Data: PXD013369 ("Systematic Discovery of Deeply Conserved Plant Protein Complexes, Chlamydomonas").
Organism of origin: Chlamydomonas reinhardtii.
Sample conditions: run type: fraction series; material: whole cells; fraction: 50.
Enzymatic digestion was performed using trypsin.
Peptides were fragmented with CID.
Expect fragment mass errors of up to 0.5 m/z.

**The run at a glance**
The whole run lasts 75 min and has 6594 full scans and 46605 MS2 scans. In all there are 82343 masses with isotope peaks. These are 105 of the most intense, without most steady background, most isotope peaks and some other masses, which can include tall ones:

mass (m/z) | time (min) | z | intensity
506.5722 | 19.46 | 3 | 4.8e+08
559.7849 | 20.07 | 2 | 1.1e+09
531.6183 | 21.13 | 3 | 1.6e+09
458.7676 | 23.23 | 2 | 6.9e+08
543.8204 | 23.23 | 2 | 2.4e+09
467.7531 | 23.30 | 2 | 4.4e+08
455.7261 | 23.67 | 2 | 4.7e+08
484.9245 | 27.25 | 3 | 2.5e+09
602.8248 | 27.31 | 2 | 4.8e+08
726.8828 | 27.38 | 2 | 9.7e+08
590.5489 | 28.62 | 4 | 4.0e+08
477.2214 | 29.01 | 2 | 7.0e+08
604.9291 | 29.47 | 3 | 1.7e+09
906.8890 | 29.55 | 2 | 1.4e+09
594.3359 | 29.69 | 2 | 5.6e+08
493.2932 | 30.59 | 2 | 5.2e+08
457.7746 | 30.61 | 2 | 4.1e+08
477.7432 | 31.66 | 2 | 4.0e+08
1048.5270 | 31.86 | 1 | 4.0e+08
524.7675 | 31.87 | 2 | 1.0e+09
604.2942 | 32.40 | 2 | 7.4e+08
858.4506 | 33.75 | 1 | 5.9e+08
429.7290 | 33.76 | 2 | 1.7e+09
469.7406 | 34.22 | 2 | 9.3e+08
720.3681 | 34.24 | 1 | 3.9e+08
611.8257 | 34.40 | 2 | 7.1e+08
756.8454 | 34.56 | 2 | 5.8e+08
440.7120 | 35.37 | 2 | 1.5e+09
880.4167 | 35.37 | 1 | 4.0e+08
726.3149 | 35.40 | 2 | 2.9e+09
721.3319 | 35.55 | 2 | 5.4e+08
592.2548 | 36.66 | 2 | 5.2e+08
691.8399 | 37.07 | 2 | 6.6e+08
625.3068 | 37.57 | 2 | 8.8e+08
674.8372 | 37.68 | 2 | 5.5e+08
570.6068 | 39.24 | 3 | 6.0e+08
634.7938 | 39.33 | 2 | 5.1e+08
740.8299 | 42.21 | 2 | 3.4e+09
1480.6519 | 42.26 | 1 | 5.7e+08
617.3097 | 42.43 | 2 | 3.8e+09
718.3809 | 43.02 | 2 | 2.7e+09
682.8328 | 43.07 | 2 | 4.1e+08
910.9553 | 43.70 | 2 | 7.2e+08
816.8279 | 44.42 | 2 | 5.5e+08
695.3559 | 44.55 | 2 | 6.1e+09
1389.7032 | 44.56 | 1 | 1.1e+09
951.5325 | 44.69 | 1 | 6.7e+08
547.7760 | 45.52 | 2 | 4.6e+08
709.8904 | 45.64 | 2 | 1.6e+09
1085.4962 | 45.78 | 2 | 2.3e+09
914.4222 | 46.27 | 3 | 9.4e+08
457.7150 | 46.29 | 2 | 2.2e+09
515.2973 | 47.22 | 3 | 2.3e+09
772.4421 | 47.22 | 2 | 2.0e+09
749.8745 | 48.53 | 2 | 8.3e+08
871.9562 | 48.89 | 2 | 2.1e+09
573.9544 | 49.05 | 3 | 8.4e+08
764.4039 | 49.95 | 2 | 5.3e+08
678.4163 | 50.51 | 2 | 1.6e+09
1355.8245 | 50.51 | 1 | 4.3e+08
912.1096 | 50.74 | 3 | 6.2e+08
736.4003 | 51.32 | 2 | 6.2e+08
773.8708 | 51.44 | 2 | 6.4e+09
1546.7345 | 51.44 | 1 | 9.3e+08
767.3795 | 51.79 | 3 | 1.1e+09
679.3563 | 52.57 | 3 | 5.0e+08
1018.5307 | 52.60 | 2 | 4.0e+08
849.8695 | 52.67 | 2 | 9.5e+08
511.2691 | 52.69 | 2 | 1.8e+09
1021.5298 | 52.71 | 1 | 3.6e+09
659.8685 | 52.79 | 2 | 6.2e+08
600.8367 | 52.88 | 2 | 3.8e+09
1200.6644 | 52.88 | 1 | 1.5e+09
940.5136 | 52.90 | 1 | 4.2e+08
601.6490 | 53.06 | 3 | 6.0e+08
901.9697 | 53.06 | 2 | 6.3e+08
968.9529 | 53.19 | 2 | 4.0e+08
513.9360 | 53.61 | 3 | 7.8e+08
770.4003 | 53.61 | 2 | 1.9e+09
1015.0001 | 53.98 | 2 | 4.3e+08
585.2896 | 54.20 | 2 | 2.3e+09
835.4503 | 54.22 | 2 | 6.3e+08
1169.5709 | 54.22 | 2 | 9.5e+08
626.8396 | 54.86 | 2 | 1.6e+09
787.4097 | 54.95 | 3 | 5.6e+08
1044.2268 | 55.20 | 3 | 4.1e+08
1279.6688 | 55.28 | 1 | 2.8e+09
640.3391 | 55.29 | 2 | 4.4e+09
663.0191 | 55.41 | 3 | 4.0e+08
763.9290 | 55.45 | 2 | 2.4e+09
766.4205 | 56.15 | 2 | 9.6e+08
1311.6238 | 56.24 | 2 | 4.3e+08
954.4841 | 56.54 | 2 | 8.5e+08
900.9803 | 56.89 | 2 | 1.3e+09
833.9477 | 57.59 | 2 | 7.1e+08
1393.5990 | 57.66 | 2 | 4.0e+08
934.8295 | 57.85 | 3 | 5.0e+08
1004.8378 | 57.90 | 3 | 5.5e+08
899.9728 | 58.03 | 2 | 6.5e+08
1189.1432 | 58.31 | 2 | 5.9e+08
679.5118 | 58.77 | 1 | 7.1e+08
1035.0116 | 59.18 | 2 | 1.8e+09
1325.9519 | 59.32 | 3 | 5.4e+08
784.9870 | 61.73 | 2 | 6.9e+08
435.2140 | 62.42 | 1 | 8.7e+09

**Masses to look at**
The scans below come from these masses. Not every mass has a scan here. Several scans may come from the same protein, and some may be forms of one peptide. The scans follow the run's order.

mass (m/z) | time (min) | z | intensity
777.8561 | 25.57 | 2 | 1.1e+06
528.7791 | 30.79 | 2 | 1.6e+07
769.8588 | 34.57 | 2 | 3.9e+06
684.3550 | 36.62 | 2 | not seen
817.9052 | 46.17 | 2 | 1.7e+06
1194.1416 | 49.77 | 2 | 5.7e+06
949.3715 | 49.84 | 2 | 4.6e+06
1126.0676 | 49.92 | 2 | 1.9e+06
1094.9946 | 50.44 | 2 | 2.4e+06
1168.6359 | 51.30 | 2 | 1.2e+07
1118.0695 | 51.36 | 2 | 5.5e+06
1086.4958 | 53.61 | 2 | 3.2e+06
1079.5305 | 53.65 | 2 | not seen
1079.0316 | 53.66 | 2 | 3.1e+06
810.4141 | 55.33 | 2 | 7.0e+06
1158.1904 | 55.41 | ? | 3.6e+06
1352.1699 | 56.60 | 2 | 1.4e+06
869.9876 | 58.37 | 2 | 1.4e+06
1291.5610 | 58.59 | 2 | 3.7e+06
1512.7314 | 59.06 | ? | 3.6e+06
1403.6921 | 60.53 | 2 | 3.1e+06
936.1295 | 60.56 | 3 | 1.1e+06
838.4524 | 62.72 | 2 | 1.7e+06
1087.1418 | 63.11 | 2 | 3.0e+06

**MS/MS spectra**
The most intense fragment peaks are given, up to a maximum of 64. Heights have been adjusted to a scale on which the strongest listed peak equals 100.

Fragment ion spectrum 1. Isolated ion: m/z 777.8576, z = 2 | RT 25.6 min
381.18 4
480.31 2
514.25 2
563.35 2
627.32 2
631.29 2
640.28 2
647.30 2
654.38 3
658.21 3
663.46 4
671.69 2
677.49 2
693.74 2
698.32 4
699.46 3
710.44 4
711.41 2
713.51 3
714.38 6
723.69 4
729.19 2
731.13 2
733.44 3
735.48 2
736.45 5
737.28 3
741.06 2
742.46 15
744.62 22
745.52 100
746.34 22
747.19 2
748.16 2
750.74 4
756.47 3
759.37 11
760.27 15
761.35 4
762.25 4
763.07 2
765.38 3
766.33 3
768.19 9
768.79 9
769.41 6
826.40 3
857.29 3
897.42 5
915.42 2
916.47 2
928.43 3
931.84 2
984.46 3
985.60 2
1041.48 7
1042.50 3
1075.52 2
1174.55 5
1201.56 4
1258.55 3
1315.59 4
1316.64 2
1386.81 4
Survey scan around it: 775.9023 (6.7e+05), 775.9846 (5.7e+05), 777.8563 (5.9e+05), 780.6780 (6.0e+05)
Ions assigned: [(381.18, "y3 +SFK"), (480.31, "y4 +V"), (627.32, "y5 +M[+15.9949]"), (698.32, "y6 +A"), (826.40, "y7 +Q"), (897.42, "y8 +A"), (984.46, "y9 +S"), (1041.48, "y10 +G"), (1201.56, "y11 +C[+57.0215]"), (1258.55, "y12 +G"), (1315.59, "y13 +G"), (742.46, "y15++ +PA"), (514.25, "b6"), (658.21, "b8 +GS"), (729.19, "b9 +A"), (857.29, "b10 +Q"), (928.43, "b11 +A"), (1075.52, "b12 +M[+15.9949]"), (1174.55, "b13 +V"), (640.28, "b8-H2O"), (768.79, "p-H2O++"), (985.60, "y9 M+1"), (1042.50, "y10 M+1"), (1316.64, "y13 M+1")]
Potential peptides: {"APAGGC[+57.0215]GSAQAM[+15.9949]VSFK": "99%"}
Source protein: Uncharacterized protein (CHLRE_07g321400v5, A0A2K3DJ22)

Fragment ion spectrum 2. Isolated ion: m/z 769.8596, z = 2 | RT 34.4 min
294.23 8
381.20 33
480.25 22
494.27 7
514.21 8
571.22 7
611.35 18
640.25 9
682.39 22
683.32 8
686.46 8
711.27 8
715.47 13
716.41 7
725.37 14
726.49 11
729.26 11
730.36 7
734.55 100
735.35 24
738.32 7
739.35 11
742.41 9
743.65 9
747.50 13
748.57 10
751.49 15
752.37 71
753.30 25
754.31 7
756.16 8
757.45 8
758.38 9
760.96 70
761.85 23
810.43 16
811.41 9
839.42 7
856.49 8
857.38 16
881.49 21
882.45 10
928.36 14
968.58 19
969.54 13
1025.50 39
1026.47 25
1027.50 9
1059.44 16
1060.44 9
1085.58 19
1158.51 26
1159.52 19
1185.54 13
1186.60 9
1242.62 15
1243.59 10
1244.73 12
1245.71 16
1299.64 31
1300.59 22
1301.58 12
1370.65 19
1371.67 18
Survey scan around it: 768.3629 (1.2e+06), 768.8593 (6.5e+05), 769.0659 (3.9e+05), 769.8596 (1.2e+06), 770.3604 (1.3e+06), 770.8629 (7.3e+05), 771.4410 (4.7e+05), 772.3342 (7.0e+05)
Against scan 1, this peptide measures about 16.00 Da lighter. The peaks in common include that scan's b6, b9, b10, b11, y3 and y4. Moved by the same mass: scan 1's b12 to 1059.44, b13 to 1158.51, y5 to 611.35, y6 to 682.39, y7 to 810.43.
Ions assigned: [(294.23, "y2 +FK"), (381.20, "y3 +S"), (480.25, "y4 +V"), (611.35, "y5 +M"), (682.39, "y6 +A"), (810.43, "y7 +Q"), (881.49, "y8 +A"), (968.58, "y9 +S"), (1025.50, "y10 +G"), (1185.54, "y11 +C[+57.0215]"), (1242.62, "y12 +G"), (1299.64, "y13 +G"), (1370.65, "y14 +A"), (734.55, "y15++ +P"), (514.21, "b6"), (571.22, "b7 +G"), (729.26, "b9 +SA"), (857.38, "b10 +Q"), (928.36, "b11 +A"), (1059.44, "b12 +M"), (1158.51, "b13 +V"), (1245.71, "b14 +S"), (640.25, "b8-H2O"), (711.27, "b9-H2O"), (839.42, "b10-H2O"), (760.96, "p-H2O++"), (683.32, "y6 M+1"), (811.41, "y7 M+1"), (882.45, "y8 M+1"), (969.54, "y9 M+1"), (1026.47, "y10 M+1"), (1060.44, "b12 M+1"), (1159.52, "b13 M+1"), (1186.60, "y11 M+1"), (1243.59, "y12 M+1"), (1300.59, "y13 M+1"), (1371.67, "y14 M+1")]
Potential peptides: {"APAGGC[+57.0215]GSAQAMVSFK": "99%"}
Source protein: Uncharacterized protein (CHLRE_07g321400v5, A0A2K3DJ22)

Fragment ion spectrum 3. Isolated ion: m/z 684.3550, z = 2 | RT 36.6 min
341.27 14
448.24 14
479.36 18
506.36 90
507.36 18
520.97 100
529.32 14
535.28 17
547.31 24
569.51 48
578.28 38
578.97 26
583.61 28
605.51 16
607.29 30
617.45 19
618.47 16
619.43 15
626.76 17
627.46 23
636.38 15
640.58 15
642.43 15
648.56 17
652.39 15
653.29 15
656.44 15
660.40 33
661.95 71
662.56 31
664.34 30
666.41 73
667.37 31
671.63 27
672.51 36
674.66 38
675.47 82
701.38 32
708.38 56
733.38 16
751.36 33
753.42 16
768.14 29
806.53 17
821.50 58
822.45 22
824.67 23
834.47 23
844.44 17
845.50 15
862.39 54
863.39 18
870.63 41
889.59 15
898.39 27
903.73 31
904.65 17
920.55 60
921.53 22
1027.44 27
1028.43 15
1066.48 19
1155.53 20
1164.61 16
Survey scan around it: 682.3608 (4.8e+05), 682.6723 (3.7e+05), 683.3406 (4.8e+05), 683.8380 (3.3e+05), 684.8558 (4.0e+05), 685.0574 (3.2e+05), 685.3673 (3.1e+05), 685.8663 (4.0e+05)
Ions assigned: [(479.36, "y5"), (607.29, "y6 +Q"), (708.38, "y7 +T"), (821.50, "y8 +L"), (920.55, "y9 +V"), (627.46, "y12++ +SM[+15.9949]V"), (448.24, "b5"), (547.31, "b6 +V"), (660.40, "b7 +L"), (889.59, "b9 +TQ"), (1164.61, "b12 +AGF"), (529.32, "b6-H2O"), (642.43, "b7-H2O"), (733.38, "a8"), (675.47, "p-H2O++"), (822.45, "y8 M+1"), (921.53, "y9 M+1")]
Potential peptides: {"GGSM[+15.9949]VVLTQAGFGK": "99%"}
Source protein: Uncharacterized protein (CHLRE_07g321400v5, A0A2K3DJ22)

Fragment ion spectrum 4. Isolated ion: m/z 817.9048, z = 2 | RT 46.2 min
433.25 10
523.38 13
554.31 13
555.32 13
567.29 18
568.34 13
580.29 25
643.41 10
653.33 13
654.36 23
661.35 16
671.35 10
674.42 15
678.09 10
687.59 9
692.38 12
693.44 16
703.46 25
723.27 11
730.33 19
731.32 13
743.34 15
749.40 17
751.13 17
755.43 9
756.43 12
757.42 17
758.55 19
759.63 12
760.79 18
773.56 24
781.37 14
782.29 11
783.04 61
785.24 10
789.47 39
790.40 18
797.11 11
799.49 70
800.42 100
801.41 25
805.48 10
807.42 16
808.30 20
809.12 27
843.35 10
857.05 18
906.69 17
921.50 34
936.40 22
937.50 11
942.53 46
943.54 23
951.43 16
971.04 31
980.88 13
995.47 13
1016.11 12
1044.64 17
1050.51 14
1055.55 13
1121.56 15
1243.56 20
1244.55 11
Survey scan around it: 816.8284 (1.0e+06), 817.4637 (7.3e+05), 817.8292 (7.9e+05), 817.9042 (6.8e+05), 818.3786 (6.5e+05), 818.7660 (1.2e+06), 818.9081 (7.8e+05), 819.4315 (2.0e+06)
Ions assigned: [(523.38, "y4"), (580.29, "y5 +G"), (693.44, "y6 +L"), (951.43, "y8 +EE"), (1050.51, "y9 +V"), (1121.56, "y10 +A"), (654.36, "y12++ +SV"), (942.53, "b9"), (1055.55, "b10 +L"), (567.29, "b6-H2O"), (809.12, "p-H2O++"), (943.54, "b9 M+1")]
Potential peptides: {"VEVSVAVEELGTC[+57.0215]SR": "99%"}
Source protein: peptidylprolyl isomerase (CHLRE_01g001750v5, A8JD56)

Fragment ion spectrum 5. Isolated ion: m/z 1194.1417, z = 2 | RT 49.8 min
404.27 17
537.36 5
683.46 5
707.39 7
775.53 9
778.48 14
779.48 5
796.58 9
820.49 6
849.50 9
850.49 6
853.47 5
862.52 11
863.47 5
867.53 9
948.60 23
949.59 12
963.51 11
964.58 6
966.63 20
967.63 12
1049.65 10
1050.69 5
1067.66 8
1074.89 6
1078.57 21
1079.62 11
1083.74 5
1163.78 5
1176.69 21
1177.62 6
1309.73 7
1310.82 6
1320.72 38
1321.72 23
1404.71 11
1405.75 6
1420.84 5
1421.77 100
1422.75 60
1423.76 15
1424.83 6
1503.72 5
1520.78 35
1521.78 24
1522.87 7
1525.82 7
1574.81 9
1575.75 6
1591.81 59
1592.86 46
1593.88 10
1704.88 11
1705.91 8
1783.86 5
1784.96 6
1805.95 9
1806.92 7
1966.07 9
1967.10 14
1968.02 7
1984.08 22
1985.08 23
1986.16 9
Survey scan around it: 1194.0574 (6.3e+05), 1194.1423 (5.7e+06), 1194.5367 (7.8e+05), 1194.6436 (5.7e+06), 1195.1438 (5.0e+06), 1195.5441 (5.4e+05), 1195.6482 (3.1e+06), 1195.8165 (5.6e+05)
Ions assigned: [(404.27, "y4"), (775.53, "y8"), (862.52, "y9 +S"), (963.51, "y10 +T"), (1078.57, "y11 +D"), (1320.72, "y13 +NQ"), (1421.77, "y14 +T"), (1520.78, "y15 +V"), (1591.81, "y16 +A"), (1704.88, "y17 +I"), (1805.95, "y18 +T"), (683.46, "b7"), (867.53, "b9 +IA"), (966.63, "b10 +V"), (1067.66, "b11 +T"), (1309.73, "b13 +NQ"), (1424.83, "b14 +D"), (1525.82, "b15 +T"), (1783.86, "b18 +SGN"), (1984.08, "b20 +TV"), (1404.71, "y14-NH3"), (1503.72, "y15-NH3"), (1574.81, "y16-NH3"), (778.48, "b8-H2O"), (849.50, "b9-H2O"), (948.60, "b10-H2O"), (1049.65, "b11-H2O"), (1163.78, "b12-H2O"), (1966.07, "b20-H2O"), (1967.10, "b20-NH3"), (796.58, "b8 or y16++"), (863.47, "y9 M+1"), (964.58, "y10 M+1"), (1079.62, "y11 M+1"), (1310.82, "b13 M+1"), (1321.72, "y13 M+1"), (1405.75, "y14-NH3 M+1"), (1422.75, "y14 M+1"), (1521.78, "y15 M+1"), (1575.75, "y16-NH3 M+1"), (1592.86, "y16 M+1"), (1705.91, "y17 M+1"), (1784.96, "b18 M+1"), (1806.92, "y18 M+1"), (1968.02, "b20-NH3 M+1"), (1985.08, "b20 M+1")]
Potential peptides: {"GVLALQTIAVTNQDTSGNTVTVGK": "99%"}
Source protein: Uncharacterized protein (CHLRE_07g321400v5, A0A2K3DJ22)

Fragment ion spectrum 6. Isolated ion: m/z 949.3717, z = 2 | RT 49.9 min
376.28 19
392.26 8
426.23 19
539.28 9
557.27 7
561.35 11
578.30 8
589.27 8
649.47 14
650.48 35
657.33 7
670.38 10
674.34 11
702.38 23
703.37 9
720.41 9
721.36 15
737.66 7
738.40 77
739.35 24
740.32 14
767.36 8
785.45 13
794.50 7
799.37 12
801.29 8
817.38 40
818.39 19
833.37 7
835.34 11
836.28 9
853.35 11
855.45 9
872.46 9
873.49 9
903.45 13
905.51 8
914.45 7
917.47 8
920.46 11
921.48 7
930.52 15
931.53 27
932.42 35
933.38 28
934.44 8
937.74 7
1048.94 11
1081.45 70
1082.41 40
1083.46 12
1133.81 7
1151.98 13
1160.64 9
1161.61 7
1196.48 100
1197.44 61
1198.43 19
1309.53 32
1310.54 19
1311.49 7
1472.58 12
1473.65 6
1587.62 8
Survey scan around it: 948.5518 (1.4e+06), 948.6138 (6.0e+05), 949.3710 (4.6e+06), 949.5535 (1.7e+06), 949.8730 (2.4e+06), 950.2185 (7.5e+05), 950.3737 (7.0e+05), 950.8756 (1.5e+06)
Ions assigned: [(376.28, "y3 +SNR"), (578.30, "y5 +SD"), (738.40, "y6 +C[+57.0215]"), (853.35, "y7 +D"), (1081.45, "y9 +MP"), (1196.48, "y10 +D"), (1309.53, "y11 +L"), (1472.58, "y12 +Y"), (1587.62, "y13 +D"), (794.50, "y13++"), (426.23, "b3 +FYD"), (589.27, "b4 +Y"), (702.38, "b5 +L"), (817.38, "b6 +D"), (1160.64, "b9 +MPD"), (720.41, "y6-H2O"), (721.36, "y6-NH3"), (835.34, "y7-H2O"), (932.42, "y8-H2O"), (785.45, "y13-H2O++"), (799.37, "b6-H2O"), (930.52, "b7-H2O"), (674.34, "a5"), (920.46, "a7"), (561.35, "a4 or y5-NH3"), (703.37, "b5 M+1"), (739.35, "y6 M+1"), (818.39, "b6 M+1"), (1082.41, "y9 M+1"), (1161.61, "b9 M+1"), (1197.44, "y10 M+1"), (1310.54, "y11 M+1"), (1473.65, "y12 M+1")]
Potential peptides: {"FYDYLDMPDC[+57.0215]SDSNR": "99%"}
Source protein: Uncharacterized protein (CHLRE_07g321400v5, A0A2K3DJ22)

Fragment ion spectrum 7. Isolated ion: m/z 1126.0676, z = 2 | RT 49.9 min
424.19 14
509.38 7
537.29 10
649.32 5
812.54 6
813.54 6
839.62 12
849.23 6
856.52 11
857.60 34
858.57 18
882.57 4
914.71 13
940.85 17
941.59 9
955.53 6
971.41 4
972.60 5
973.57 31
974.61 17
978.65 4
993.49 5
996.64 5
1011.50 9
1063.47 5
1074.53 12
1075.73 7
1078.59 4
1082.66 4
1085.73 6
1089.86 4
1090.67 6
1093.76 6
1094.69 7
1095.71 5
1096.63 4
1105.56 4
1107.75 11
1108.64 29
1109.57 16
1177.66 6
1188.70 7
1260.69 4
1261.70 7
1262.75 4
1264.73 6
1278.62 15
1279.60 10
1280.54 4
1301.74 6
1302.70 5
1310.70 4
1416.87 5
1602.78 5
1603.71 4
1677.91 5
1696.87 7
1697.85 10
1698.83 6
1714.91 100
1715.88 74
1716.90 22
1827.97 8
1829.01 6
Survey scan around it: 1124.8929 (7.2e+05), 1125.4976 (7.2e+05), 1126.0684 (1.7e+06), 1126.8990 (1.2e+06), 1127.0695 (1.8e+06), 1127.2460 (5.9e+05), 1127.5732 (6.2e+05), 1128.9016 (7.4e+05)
Ions assigned: [(649.32, "y6"), (973.57, "y10"), (1074.53, "y11 +T"), (1188.70, "y12 +N"), (1301.74, "y13 +L"), (1416.87, "y14 +D"), (1714.91, "y17 +PSN"), (1827.97, "y18 +I"), (914.71, "y18++"), (424.19, "b3 +M[+15.9949]LY"), (537.29, "b4 +I"), (1063.47, "b9"), (1177.66, "b10 +N"), (1278.62, "b11 +T"), (1602.78, "b15"), (955.53, "y10-H2O"), (1696.87, "y17-H2O"), (1697.85, "y17-NH3"), (1260.69, "b11-H2O"), (1261.70, "b11-NH3"), (509.38, "a4"), (974.61, "y10 M+1"), (1262.75, "b11-NH3 M+1"), (1279.60, "b11 M+1"), (1302.70, "y13 M+1"), (1603.71, "b15 M+1"), (1698.83, "y17-NH3 M+1"), (1715.88, "y17 M+1"), (1829.01, "y18 M+1")]
Potential peptides: {"M[+15.9949]LYIPSNDLNTPGGISSTLNK": "90%"}
Source protein: Uncharacterized protein (CHLRE_07g321400v5, A0A2K3DJ22)

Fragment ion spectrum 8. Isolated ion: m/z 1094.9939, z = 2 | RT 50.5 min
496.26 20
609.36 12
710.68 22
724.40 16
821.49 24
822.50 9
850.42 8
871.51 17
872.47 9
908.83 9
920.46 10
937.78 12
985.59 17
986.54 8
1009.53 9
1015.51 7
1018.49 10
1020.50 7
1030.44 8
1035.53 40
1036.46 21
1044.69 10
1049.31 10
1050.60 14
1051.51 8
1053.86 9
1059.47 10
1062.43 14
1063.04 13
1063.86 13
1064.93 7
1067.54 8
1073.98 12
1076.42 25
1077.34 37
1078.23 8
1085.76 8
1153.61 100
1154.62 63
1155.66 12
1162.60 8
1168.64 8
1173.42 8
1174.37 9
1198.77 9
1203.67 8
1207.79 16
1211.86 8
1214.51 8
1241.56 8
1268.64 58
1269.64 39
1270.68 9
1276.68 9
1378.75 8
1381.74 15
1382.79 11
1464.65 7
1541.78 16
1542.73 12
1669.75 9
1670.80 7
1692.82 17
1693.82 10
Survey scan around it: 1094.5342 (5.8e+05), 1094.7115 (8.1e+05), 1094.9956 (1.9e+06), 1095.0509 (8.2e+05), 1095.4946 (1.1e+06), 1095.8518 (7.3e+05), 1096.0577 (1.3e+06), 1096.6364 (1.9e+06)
Ions assigned: [(496.26, "y4"), (609.36, "y5 +I"), (724.40, "y6 +D"), (871.51, "y7 +F"), (985.59, "y8 +N"), (1153.61, "y10 +PA"), (1268.64, "y11 +D"), (1381.74, "y12 +I"), (1541.78, "y13 +C[+57.0215]"), (1669.75, "y14 +Q"), (920.46, "b8"), (1035.53, "b9 +D"), (1203.67, "b11 +PA"), (1464.65, "b13 +NF"), (1692.82, "b15 +DI"), (1018.49, "b9-NH3"), (1085.76, "p-H2O++"), (872.47, "y7 M+1"), (986.54, "y8 M+1"), (1036.46, "b9 M+1"), (1154.62, "y10 M+1"), (1269.64, "y11 M+1"), (1382.79, "y12 M+1"), (1542.73, "y13 M+1"), (1670.80, "y14 M+1"), (1693.82, "b15 M+1")]
Potential peptides: {"GQSVM[+15.9949]QC[+57.0215]IDPANFDIYTGR as its M+1 isotope": "99%"}
Source protein: Uncharacterized protein (CHLRE_07g321400v5, A0A2K3DJ22)

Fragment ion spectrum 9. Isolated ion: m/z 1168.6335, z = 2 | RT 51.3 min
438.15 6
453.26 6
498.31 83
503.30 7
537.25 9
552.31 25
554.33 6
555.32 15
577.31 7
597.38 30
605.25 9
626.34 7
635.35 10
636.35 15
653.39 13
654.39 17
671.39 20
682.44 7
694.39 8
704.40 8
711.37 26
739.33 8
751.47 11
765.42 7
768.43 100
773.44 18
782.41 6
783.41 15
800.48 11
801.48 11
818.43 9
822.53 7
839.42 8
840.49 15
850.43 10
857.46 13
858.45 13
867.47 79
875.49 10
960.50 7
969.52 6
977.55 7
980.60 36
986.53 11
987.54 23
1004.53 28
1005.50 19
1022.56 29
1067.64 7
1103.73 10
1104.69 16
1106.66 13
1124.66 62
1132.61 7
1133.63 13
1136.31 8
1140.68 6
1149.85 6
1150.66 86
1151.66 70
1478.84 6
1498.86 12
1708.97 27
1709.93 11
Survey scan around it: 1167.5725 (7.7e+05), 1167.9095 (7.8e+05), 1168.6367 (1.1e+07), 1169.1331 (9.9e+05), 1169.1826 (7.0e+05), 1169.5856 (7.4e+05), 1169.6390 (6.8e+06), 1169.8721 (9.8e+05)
Ions assigned: [(503.30, "y4"), (671.39, "y6 +AP"), (768.43, "y7 +P"), (867.47, "y8 +V"), (739.33, "y15++"), (839.42, "y17++ +LS"), (653.39, "y6-H2O"), (654.39, "y6-NH3"), (751.47, "y7-NH3"), (850.43, "y8-NH3"), (840.49, "b8-H2O"), (1140.68, "b12-H2O")]
Potential peptides: {"MRSVALLSASAAPRGVPAPAC[+57.0215]PR as its M+1 isotope": "75%"}

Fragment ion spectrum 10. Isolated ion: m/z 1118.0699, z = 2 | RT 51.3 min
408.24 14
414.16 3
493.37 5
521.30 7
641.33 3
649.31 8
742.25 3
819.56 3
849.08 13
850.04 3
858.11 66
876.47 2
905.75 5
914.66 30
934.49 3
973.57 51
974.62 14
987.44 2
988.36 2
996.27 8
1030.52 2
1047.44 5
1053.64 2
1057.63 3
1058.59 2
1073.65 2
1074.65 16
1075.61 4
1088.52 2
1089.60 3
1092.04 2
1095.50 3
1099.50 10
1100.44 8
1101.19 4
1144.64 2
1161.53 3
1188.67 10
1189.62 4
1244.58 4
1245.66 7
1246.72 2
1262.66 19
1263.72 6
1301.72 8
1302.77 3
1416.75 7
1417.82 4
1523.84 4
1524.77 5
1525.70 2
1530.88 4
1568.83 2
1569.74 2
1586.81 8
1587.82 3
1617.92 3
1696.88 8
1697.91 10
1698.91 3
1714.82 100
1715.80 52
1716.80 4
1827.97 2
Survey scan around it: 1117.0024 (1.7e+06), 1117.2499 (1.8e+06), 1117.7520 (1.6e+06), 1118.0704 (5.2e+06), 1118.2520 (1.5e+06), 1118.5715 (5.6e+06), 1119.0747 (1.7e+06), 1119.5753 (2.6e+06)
Compared with scan 7, the neutral mass is about 16.00 Da lighter. Recurring here: scan 7's y6, y10, y11, y12, y13, y17, y18 and y18++. Moved by the same mass: scan 7's b3 to 408.24, b4 to 521.30, b9 to 1047.44, b10 to 1161.53, b11 to 1262.66.
Ions assigned: [(649.31, "y6"), (876.47, "y9 +GGI"), (973.57, "y10 +P"), (1074.65, "y11 +T"), (1188.67, "y12 +N"), (1301.72, "y13 +L"), (1530.88, "y15 +ND"), (1617.92, "y16 +S"), (1714.82, "y17 +P"), (858.11, "y17++"), (1827.97, "y18 +I"), (914.66, "y18++"), (996.27, "y19++ +Y"), (408.24, "b3 +MLY"), (521.30, "b4 +I"), (934.49, "b8"), (1047.44, "b9 +L"), (1161.53, "b10 +N"), (1262.66, "b11 +T"), (1586.81, "b15"), (1057.63, "y11-NH3"), (1696.88, "y17-H2O"), (1697.91, "y17-NH3"), (849.08, "y17-H2O++"), (1030.52, "b9-NH3"), (1144.64, "b10-NH3"), (1244.58, "b11-H2O"), (1245.66, "b11-NH3"), (1568.83, "b15-H2O"), (493.37, "a4"), (974.62, "y10 M+1"), (1058.59, "y11-NH3 M+1"), (1075.61, "y11 M+1"), (1189.62, "y12 M+1"), (1246.72, "b11-NH3 M+1"), (1263.72, "b11 M+1"), (1302.77, "y13 M+1"), (1587.82, "b15 M+1"), (1698.91, "y17-NH3 M+1"), (1715.80, "y17 M+1")]
Potential peptides: {"MLYIPSNDLNTPGGISSTLNK": "99%"}
Source protein: Uncharacterized protein (CHLRE_07g321400v5, A0A2K3DJ22)

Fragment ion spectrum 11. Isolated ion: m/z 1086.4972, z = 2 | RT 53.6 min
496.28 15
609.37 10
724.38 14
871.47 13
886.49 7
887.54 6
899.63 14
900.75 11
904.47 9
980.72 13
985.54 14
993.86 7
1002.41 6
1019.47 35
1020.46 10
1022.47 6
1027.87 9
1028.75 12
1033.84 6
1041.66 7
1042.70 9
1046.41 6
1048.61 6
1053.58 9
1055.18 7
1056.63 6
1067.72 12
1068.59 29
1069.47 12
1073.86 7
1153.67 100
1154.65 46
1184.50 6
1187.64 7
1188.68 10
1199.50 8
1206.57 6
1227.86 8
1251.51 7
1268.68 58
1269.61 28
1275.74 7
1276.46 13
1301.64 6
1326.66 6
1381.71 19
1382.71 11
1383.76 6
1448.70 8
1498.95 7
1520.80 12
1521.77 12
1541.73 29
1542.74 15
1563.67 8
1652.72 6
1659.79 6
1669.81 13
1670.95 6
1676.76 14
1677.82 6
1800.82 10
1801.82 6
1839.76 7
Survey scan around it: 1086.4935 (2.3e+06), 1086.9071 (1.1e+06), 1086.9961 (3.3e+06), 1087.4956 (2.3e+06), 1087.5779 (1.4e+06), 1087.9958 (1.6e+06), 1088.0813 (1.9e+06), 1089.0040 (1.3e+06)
Ions assigned: [(496.28, "y4"), (609.37, "y5 +I"), (724.38, "y6 +D"), (871.47, "y7 +F"), (985.54, "y8 +N"), (1056.63, "y9 +A"), (1153.67, "y10 +P"), (1268.68, "y11 +D"), (1381.71, "y12 +I"), (1541.73, "y13 +C[+57.0215]"), (1669.81, "y14 +Q"), (1800.82, "y15 +M"), (904.47, "b8"), (1019.47, "b9 +D"), (1187.64, "b11 +PA"), (1301.64, "b12 +N"), (1448.70, "b13 +F"), (1563.67, "b14 +D"), (1676.76, "b15 +I"), (1839.76, "b16 +Y"), (1251.51, "y11-NH3"), (1652.72, "y14-NH3"), (886.49, "b8-H2O"), (1002.41, "b9-NH3"), (1659.79, "b15-NH3"), (1020.46, "b9 M+1"), (1154.65, "y10 M+1"), (1269.61, "y11 M+1"), (1382.71, "y12 M+1"), (1542.74, "y13 M+1"), (1670.95, "y14 M+1"), (1677.82, "b15 M+1"), (1801.82, "y15 M+1")]
Potential peptides: {"GQSVMQC[+57.0215]IDPANFDIYTGR": "99%"}
Source protein: Uncharacterized protein (CHLRE_07g321400v5, A0A2K3DJ22)

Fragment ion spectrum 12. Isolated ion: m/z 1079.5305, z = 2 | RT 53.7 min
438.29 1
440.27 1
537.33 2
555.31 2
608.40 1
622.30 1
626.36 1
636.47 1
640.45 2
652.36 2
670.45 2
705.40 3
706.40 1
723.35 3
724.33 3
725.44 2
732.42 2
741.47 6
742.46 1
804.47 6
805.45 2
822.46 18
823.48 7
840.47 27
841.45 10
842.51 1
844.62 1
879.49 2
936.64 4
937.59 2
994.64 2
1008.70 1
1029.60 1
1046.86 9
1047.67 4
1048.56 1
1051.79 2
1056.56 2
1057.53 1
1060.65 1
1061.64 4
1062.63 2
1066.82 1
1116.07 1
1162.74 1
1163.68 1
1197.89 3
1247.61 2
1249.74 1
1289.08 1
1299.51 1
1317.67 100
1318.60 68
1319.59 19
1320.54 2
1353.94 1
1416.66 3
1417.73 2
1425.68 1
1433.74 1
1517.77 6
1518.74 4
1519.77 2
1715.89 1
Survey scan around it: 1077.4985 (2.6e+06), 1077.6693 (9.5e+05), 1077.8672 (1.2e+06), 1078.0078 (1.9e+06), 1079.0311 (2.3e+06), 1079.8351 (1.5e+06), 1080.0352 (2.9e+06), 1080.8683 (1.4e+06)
Ions assigned: [(732.42, "y6"), (879.49, "y7 +F"), (994.64, "y8 +D"), (1317.67, "y11 +PPE"), (1416.66, "y12 +V"), (1517.77, "y13 +T"), (936.64, "y17++"), (640.45, "b7"), (741.47, "b8 +T"), (840.47, "b9 +V"), (1163.68, "b12 +PPE"), (723.35, "b8-H2O"), (724.33, "b8-NH3"), (822.46, "b9-H2O"), (742.46, "b8 M+1"), (841.45, "b9 M+1"), (1318.60, "y11 M+1"), (1417.73, "y12 M+1"), (1518.74, "y13 M+1")]
Potential peptides: {"AVDPASVTVPPEDFPSMLER as its M+1 isotope": "90%"}
Source protein: peptidylprolyl isomerase (CHLRE_01g001750v5, A8JD56)

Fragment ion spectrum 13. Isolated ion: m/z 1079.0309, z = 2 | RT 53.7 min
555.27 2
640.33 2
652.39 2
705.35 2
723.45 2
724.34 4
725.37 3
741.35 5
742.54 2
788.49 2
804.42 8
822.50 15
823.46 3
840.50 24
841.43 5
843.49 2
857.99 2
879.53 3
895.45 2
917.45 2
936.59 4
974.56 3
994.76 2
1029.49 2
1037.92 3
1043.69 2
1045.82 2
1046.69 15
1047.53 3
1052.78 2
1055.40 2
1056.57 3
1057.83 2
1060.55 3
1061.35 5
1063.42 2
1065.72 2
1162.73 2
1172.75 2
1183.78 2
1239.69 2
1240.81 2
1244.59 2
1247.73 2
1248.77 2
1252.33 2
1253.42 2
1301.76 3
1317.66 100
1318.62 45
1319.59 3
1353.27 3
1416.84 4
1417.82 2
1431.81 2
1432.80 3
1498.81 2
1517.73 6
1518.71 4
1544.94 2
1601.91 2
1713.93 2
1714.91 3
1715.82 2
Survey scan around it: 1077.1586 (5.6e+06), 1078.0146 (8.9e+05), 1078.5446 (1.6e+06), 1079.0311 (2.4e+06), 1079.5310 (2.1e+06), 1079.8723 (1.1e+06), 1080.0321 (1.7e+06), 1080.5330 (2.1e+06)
Ions assigned: [(879.53, "y7"), (1317.66, "y11"), (1416.84, "y12 +V"), (1517.73, "y13 +T"), (936.59, "y17++"), (640.33, "b7"), (741.35, "b8 +T"), (840.50, "b9 +V"), (723.45, "b8-H2O"), (822.50, "b9-H2O"), (742.54, "b8 M+1"), (841.43, "b9 M+1"), (1318.62, "y11 M+1"), (1417.82, "y12 M+1"), (1518.71, "y13 M+1")]
Potential peptides: {"AVDPASVTVPPEDFPSMLER": "90%"}
Source protein: peptidylprolyl isomerase (CHLRE_01g001750v5, A8JD56)

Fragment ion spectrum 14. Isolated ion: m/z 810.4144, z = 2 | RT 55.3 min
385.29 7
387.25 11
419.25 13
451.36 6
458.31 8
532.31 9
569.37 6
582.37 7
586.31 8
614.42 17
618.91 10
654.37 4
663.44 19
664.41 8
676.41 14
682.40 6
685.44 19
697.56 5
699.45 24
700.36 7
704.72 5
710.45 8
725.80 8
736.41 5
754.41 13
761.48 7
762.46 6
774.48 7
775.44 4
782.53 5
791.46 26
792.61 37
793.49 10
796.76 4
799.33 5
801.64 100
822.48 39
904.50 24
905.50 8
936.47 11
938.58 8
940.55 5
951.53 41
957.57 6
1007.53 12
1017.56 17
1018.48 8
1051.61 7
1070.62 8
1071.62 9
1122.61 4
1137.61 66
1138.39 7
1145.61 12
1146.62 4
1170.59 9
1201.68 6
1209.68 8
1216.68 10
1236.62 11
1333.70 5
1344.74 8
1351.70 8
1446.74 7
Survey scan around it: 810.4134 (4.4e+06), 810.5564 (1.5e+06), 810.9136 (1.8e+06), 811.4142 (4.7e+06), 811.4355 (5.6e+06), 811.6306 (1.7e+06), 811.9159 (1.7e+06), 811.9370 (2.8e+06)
Ions assigned: [(419.25, "y3 +EDR"), (532.31, "y4 +I"), (663.44, "y5 +M"), (791.46, "y6 +Q"), (904.50, "y7 +L"), (1017.56, "y8 +L"), (1145.61, "y9 +Q"), (1216.68, "y10 +A"), (1344.74, "y11 +Q"), (957.57, "b8"), (1201.68, "b10 +MI"), (774.48, "y6-NH3"), (387.25, "b3-NH3"), (458.31, "b4-NH3"), (586.31, "b5-NH3"), (699.45, "b6-NH3"), (940.55, "b8-NH3"), (1070.62, "b9-H2O"), (1071.62, "b9-NH3"), (801.64, "p-H2O++"), (664.41, "y5 M+1"), (700.36, "b6-NH3 M+1"), (775.44, "y6-NH3 M+1"), (905.50, "y7 M+1"), (1018.48, "y8 M+1"), (1146.62, "y9 M+1")]
Potential peptides: {"QFQAQLLQMIEDR": "99%"}
Source protein: peptidylprolyl isomerase (CHLRE_01g001750v5, A8JD56)

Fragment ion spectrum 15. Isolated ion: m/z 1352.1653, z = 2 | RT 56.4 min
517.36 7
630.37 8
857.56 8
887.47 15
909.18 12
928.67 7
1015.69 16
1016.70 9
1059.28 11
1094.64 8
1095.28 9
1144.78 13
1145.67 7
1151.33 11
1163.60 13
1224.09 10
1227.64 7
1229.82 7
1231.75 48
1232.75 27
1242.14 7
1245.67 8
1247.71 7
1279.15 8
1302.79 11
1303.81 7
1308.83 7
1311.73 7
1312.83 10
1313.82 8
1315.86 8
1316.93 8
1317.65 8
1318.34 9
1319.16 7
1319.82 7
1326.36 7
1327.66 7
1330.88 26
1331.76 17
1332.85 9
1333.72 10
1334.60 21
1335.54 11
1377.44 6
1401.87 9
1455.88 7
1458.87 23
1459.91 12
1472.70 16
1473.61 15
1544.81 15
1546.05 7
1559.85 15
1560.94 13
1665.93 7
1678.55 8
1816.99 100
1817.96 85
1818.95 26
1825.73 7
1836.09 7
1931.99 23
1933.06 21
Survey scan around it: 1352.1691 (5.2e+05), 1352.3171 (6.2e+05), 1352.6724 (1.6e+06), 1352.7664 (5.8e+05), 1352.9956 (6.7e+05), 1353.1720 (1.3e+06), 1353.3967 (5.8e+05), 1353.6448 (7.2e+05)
Ions assigned: [(517.36, "y5"), (630.37, "y6 +L"), (857.56, "y8 +NL"), (928.67, "y9 +A"), (1015.69, "y10 +S"), (1144.78, "y11 +E"), (1231.75, "y12 +S"), (1330.88, "y13 +V"), (1401.87, "y14 +A"), (1458.87, "y15 +G"), (1816.99, "y18 +PC[+57.0215]T"), (909.18, "y18++"), (1931.99, "y19 +D"), (1059.28, "y22++ +GGA"), (1094.64, "y23++ +A"), (1151.33, "y24++ +I"), (1308.83, "y27++ +ESV"), (887.47, "b10"), (1245.67, "b13 +PC[+57.0215]T"), (1472.70, "b16 +GAV"), (1312.83, "y13-H2O"), (1227.64, "b13-H2O"), (1559.85, "y16 or b17"), (1016.70, "y10 M+1"), (1145.67, "y11 M+1"), (1232.75, "y12 M+1"), (1331.76, "y13 M+1"), (1459.91, "y15 M+1"), (1473.61, "b16 M+1"), (1817.96, "y18 M+1"), (1933.06, "y19 M+1")]
Potential peptides: {"SESVIAGGADPC[+57.0215]TGAVSESANLLSALAR": "99%"}
Source protein: Uncharacterized protein (CHLRE_07g321400v5, A0A2K3DJ22)

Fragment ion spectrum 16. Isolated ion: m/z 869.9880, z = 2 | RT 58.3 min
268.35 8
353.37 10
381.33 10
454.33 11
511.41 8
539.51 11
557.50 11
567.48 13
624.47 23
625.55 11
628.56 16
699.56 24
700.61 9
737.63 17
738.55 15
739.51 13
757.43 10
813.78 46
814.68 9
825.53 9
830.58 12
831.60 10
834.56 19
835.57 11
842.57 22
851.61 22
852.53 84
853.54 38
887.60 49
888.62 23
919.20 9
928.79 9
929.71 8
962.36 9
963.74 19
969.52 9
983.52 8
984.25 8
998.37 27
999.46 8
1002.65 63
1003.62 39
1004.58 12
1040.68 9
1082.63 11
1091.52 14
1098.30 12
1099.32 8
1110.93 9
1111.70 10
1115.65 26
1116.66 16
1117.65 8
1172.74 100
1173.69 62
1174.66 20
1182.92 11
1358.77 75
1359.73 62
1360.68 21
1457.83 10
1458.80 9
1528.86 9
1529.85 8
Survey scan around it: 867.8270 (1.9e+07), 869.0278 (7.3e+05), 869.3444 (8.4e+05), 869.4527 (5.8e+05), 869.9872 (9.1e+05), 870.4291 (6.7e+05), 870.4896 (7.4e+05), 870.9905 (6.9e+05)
Ions assigned: [(557.50, "y5"), (628.56, "y6 +A"), (699.56, "y7 +A"), (830.58, "y8 +M"), (887.60, "y9 +G"), (1002.65, "y10 +D"), (1115.65, "y11 +I"), (1172.74, "y12 +G"), (1358.77, "y13 +W"), (1457.83, "y14 +V"), (1528.86, "y15 +A"), (813.78, "y16++ +P"), (381.33, "b4"), (567.48, "b5 +W"), (624.47, "b6 +G"), (737.63, "b7 +I"), (852.53, "b8 +D"), (1040.68, "b10 +GM"), (1111.70, "b11 +A"), (834.56, "b8-H2O"), (353.37, "a4"), (539.51, "a5 or y5-H2O"), (625.55, "b6 M+1"), (700.61, "y7 M+1"), (835.57, "b8-H2O M+1"), (853.54, "b8 M+1"), (888.62, "y9 M+1"), (1003.62, "y10 M+1"), (1116.66, "y11 M+1"), (1173.69, "y12 M+1"), (1359.73, "y13 M+1"), (1458.80, "y14 M+1"), (1529.85, "y15 M+1")]
Potential peptides: {"IPAVWGIDGMAAAVVLR": "99%"}
Source protein: Uncharacterized protein (CHLRE_07g321400v5, A0A2K3DJ22)

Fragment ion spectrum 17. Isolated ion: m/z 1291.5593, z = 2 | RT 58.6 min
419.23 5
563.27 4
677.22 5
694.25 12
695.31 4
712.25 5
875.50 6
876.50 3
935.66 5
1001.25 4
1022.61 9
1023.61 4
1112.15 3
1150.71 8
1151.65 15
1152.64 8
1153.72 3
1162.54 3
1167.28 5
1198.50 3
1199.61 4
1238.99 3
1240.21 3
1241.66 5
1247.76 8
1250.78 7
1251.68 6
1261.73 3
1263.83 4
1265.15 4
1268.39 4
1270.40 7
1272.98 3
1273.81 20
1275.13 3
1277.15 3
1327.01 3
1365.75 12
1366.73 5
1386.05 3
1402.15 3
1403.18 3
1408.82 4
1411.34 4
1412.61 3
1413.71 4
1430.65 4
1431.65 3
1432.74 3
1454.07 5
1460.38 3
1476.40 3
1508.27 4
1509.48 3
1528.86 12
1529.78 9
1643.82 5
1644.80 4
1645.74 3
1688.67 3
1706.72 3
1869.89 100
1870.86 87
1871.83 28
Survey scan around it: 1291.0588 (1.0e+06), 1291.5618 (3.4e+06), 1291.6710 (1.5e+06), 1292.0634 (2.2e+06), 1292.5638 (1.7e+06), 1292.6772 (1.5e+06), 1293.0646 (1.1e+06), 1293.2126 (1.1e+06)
Ions assigned: [(875.50, "y7"), (1022.61, "y8 +F"), (1151.65, "y9 +E"), (1250.78, "y10 +V"), (1365.75, "y11 +D"), (1528.86, "y12 +Y"), (1643.82, "y13 +D"), (1869.89, "y15 +PE"), (935.66, "y15++"), (1167.28, "y19++"), (712.25, "b6"), (1430.65, "b12"), (1706.72, "b14 +EF"), (563.27, "b5-H2O"), (694.25, "b6-H2O"), (1198.50, "b10-H2O"), (1199.61, "b10-NH3"), (1412.61, "b12-H2O"), (1413.71, "b12-NH3"), (1688.67, "b14-H2O"), (876.50, "y7 M+1"), (1023.61, "y8 M+1"), (1152.64, "y9 M+1"), (1251.68, "y10 M+1"), (1366.73, "y11 M+1"), (1431.65, "b12 M+1"), (1529.78, "y12 M+1"), (1644.80, "y13 M+1"), (1870.86, "y15 M+1")]
Potential peptides: {"TFNMSMPEDYDVEFWQSMPVK as its M+1 isotope": "99%"}
Source protein: peptidylprolyl isomerase (CHLRE_01g001750v5, A8JD56)

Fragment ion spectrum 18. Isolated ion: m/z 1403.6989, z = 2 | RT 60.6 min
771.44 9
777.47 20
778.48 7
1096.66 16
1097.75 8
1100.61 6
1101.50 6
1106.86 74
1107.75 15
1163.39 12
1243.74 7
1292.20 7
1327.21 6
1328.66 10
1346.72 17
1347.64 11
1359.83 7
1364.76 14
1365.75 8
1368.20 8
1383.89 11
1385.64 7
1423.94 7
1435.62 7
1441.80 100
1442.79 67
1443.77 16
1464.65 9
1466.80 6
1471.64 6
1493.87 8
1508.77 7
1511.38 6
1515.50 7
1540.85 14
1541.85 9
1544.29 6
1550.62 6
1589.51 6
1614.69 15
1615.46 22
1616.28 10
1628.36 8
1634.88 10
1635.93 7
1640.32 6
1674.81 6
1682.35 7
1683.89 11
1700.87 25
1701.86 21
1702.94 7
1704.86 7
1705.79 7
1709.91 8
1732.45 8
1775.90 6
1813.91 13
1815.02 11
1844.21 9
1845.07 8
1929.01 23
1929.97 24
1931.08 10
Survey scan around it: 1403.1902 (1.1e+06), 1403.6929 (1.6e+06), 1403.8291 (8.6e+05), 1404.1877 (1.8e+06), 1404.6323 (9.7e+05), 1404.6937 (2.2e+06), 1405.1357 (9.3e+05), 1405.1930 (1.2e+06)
Ions assigned: [(777.47, "y7"), (1096.66, "y10 +GFD"), (1243.74, "y11 +F"), (1441.80, "y13 +PT"), (1540.85, "y14 +V"), (1700.87, "y15 +C[+57.0215]"), (1813.91, "y16 +I"), (1929.01, "y17 +D"), (1106.86, "y20++ +PSV"), (1163.39, "y21++ +I"), (1364.76, "b12"), (1709.91, "b15 +PTF"), (1683.89, "y15-NH3"), (1346.72, "b12-H2O"), (1097.75, "y10 M+1"), (1347.64, "b12-H2O M+1"), (1365.75, "b12 M+1"), (1442.79, "y13 M+1"), (1541.85, "y14 M+1"), (1701.86, "y15 M+1"), (1815.02, "y16 M+1"), (1929.97, "y17 M+1")]
Potential peptides: {"YDTTIPSVDIC[+57.0215]VPTFGFDPVTGIYK as its M+1 isotope": "90%"}
Source protein: Uncharacterized protein (CHLRE_07g321400v5, A0A2K3DJ22)

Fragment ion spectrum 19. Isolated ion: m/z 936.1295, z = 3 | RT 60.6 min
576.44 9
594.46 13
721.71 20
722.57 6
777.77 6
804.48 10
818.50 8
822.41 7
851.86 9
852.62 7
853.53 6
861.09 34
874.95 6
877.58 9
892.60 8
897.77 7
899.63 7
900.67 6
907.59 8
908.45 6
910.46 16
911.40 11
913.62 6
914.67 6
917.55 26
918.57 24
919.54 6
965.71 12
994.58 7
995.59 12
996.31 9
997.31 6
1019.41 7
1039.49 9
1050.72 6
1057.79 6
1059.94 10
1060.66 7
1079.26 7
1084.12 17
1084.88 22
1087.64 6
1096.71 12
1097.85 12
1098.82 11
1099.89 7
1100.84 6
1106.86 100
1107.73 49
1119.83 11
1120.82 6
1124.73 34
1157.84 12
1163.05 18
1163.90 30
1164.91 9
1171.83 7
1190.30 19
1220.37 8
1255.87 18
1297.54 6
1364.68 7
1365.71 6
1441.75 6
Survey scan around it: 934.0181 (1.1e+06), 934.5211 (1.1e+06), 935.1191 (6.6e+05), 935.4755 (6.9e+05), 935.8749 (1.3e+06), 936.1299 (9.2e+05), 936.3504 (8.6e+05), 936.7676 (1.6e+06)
Ions assigned: [(892.60, "y8"), (1039.49, "y9 +F"), (1096.71, "y10 +G"), (1441.75, "y13 +PTF"), (721.71, "y13++"), (907.59, "y16++ +IC[+57.0215]V"), (1106.86, "y20++"), (1163.05, "y21++ +I"), (594.46, "b5"), (877.58, "b8 +PSV"), (1364.68, "b12"), (1163.90, "b21++"), (1087.64, "b10-H2O"), (874.95, "b16-H2O++"), (1365.71, "b12 M+1")]
Potential peptides: {"YDTTIPSVDIC[+57.0215]VPTFGFDPVTGIYK as its M+1 isotope": "90%"}
Source protein: Uncharacterized protein (CHLRE_07g321400v5, A0A2K3DJ22)

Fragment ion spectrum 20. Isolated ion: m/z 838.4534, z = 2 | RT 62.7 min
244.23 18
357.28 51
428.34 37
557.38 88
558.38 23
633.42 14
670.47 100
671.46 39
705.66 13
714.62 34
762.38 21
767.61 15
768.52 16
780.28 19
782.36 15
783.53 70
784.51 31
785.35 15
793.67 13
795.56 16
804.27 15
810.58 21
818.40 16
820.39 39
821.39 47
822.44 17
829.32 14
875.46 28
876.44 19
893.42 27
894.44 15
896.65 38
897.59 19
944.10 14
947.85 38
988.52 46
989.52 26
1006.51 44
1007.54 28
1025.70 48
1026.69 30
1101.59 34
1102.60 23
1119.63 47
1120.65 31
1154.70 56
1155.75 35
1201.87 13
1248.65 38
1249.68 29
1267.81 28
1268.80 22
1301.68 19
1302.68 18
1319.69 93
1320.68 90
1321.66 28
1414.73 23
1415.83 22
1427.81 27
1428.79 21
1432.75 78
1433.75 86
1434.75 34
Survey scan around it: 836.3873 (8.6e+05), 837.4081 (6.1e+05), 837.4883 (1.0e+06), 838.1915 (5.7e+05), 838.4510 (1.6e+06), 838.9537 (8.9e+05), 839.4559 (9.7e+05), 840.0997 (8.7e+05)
Ions assigned: [(244.23, "y2 +PK"), (357.28, "y3 +L"), (428.34, "y4 +A"), (557.38, "y5 +E"), (670.47, "y6 +L"), (783.53, "y7 +L"), (896.65, "y8 +L"), (1025.70, "y9 +E"), (1154.70, "y10 +E"), (1267.81, "y11 +L"), (1427.81, "y12 +C[+57.0215]"), (714.62, "y12++"), (780.28, "b6"), (893.42, "b7 +L"), (1006.51, "b8 +L"), (1119.63, "b9 +L"), (1248.65, "b10 +E"), (1319.69, "b11 +A"), (1432.75, "b12 +L"), (633.42, "b5-H2O"), (762.38, "b6-H2O"), (875.46, "b7-H2O"), (988.52, "b8-H2O"), (1101.59, "b9-H2O"), (1301.68, "b11-H2O"), (1414.73, "b12-H2O"), (829.32, "p-H2O++"), (558.38, "y5 M+1"), (671.46, "y6 M+1"), (784.51, "y7 M+1"), (876.44, "b7-H2O M+1"), (894.44, "b7 M+1"), (897.59, "y8 M+1"), (989.52, "b8-H2O M+1"), (1007.54, "b8 M+1"), (1026.69, "y9 M+1"), (1102.60, "b9-H2O M+1"), (1120.65, "b9 M+1"), (1155.75, "y10 M+1"), (1249.68, "b10 M+1"), (1268.80, "y11 M+1"), (1302.68, "b11-H2O M+1"), (1320.68, "b11 M+1"), (1415.83, "b12-H2O M+1"), (1428.79, "y12 M+1"), (1433.75, "b12 M+1")]
Potential peptides: {"TFC[+57.0215]LEELLLEALPK": "99%"}
Source protein: peptidylprolyl isomerase (CHLRE_01g001750v5, A8JD56)

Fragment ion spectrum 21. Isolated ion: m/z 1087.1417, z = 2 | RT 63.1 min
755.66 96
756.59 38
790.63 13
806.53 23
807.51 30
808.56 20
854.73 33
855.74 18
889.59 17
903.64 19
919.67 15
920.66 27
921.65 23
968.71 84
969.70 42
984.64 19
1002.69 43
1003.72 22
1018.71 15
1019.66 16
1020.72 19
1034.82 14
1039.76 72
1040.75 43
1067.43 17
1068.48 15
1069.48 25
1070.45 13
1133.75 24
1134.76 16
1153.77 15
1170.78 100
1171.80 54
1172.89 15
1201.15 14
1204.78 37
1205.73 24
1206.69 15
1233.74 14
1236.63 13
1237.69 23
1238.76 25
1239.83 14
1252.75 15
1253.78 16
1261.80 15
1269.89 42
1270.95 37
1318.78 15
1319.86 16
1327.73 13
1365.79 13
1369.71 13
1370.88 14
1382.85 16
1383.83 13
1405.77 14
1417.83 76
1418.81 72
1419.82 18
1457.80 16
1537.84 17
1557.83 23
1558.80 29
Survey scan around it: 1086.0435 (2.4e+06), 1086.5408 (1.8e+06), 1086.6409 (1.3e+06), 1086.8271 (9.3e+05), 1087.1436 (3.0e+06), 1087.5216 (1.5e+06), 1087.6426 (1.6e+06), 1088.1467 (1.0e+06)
Ions assigned: [(755.66, "y7"), (854.73, "y8 +V"), (968.71, "y9 +N"), (1039.76, "y10 +A"), (1170.78, "y11 +M"), (1269.89, "y12 +V"), (1382.85, "y13 +L"), (790.63, "b7"), (903.64, "b8 +L"), (1002.69, "b9 +V"), (1133.75, "b10 +M"), (1204.78, "b11 +A"), (1318.78, "b12 +N"), (1417.83, "b13 +V"), (1153.77, "y11-NH3"), (984.64, "b9-H2O"), (756.59, "y7 M+1"), (855.74, "y8 M+1"), (969.70, "y9 M+1"), (1003.72, "b9 M+1"), (1040.75, "y10 M+1"), (1134.76, "b10 M+1"), (1171.80, "y11 M+1"), (1205.73, "b11 M+1"), (1270.95, "y12 M+1"), (1383.83, "y13 M+1"), (1418.81, "b13 M+1")]
Potential peptides: {"VLITTDFLVMANVPITALLK as its M+1 isotope": "90%"}
Source protein: Uncharacterized protein (CHLRE_07g321400v5, A0A2K3DJ22)

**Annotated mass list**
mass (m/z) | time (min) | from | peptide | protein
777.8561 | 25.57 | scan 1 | APAGGC[+57.0215]GSAQAM[+15.9949]VSFK | Uncharacterized protein (A0A2K3DJ22)
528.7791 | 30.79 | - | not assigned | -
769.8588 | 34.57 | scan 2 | APAGGC[+57.0215]GSAQAMVSFK | Uncharacterized protein (A0A2K3DJ22)
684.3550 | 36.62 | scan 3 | GGSM[+15.9949]VVLTQAGFGK | Uncharacterized protein (A0A2K3DJ22)
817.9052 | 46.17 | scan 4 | VEVSVAVEELGTC[+57.0215]SR | peptidylprolyl isomerase (A8JD56)
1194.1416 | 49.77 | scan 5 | GVLALQTIAVTNQDTSGNTVTVGK | Uncharacterized protein (A0A2K3DJ22)
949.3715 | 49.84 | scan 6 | FYDYLDMPDC[+57.0215]SDSNR | Uncharacterized protein (A0A2K3DJ22)
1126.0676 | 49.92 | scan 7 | M[+15.9949]LYIPSNDLNTPGGISSTLNK | Uncharacterized protein (A0A2K3DJ22)
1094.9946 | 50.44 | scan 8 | GQSVM[+15.9949]QC[+57.0215]IDPANFDIYTGR as its M+1 isotope | Uncharacterized protein (A0A2K3DJ22)
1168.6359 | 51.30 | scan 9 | MRSVALLSASAAPRGVPAPAC[+57.0215]PR as its M+1 isotope (uncertain) | -
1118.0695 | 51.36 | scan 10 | MLYIPSNDLNTPGGISSTLNK | Uncharacterized protein (A0A2K3DJ22)
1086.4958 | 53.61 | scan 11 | GQSVMQC[+57.0215]IDPANFDIYTGR | Uncharacterized protein (A0A2K3DJ22)
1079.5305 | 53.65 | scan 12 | AVDPASVTVPPEDFPSMLER as its M+1 isotope | peptidylprolyl isomerase (A8JD56)
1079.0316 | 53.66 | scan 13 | AVDPASVTVPPEDFPSMLER | peptidylprolyl isomerase (A8JD56)
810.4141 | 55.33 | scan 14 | QFQAQLLQMIEDR | peptidylprolyl isomerase (A8JD56)
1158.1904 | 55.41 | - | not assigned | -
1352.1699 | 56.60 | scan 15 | SESVIAGGADPC[+57.0215]TGAVSESANLLSALAR | Uncharacterized protein (A0A2K3DJ22)
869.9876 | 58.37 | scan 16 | IPAVWGIDGMAAAVVLR | Uncharacterized protein (A0A2K3DJ22)
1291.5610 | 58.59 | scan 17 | TFNMSMPEDYDVEFWQSMPVK as its M+1 isotope | peptidylprolyl isomerase (A8JD56)
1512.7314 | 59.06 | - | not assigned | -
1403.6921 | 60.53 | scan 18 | YDTTIPSVDIC[+57.0215]VPTFGFDPVTGIYK as its M+1 isotope | Uncharacterized protein (A0A2K3DJ22)
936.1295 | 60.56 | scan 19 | YDTTIPSVDIC[+57.0215]VPTFGFDPVTGIYK as its M+1 isotope | Uncharacterized protein (A0A2K3DJ22)
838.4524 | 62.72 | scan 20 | TFC[+57.0215]LEELLLEALPK | peptidylprolyl isomerase (A8JD56)
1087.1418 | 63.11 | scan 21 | VLITTDFLVMANVPITALLK as its M+1 isotope | Uncharacterized protein (A0A2K3DJ22)

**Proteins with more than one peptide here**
- Scans 1, 2, 3, 5, 6, 7, 8, 10, 11, 15, 16, 18, 19 and 21: 10 peptides of Uncharacterized protein (CHLRE_07g321400v5, A0A2K3DJ22). These scans cover residues 209-229, 246-259, 477-500, 1041-1056, 1061-1085, 1241-1259, 1536-1552, 1585-1604, 1621-1635 and 1746-1773 of its 1914 residues.
- Scans 4, 12, 13, 14, 17 and 20: 5 peptides of peptidylprolyl isomerase (CHLRE_01g001750v5, A8JD56). These scans cover residues 78-92, 148-161, 171-190, 311-331 and 415-427 of its 548 residues.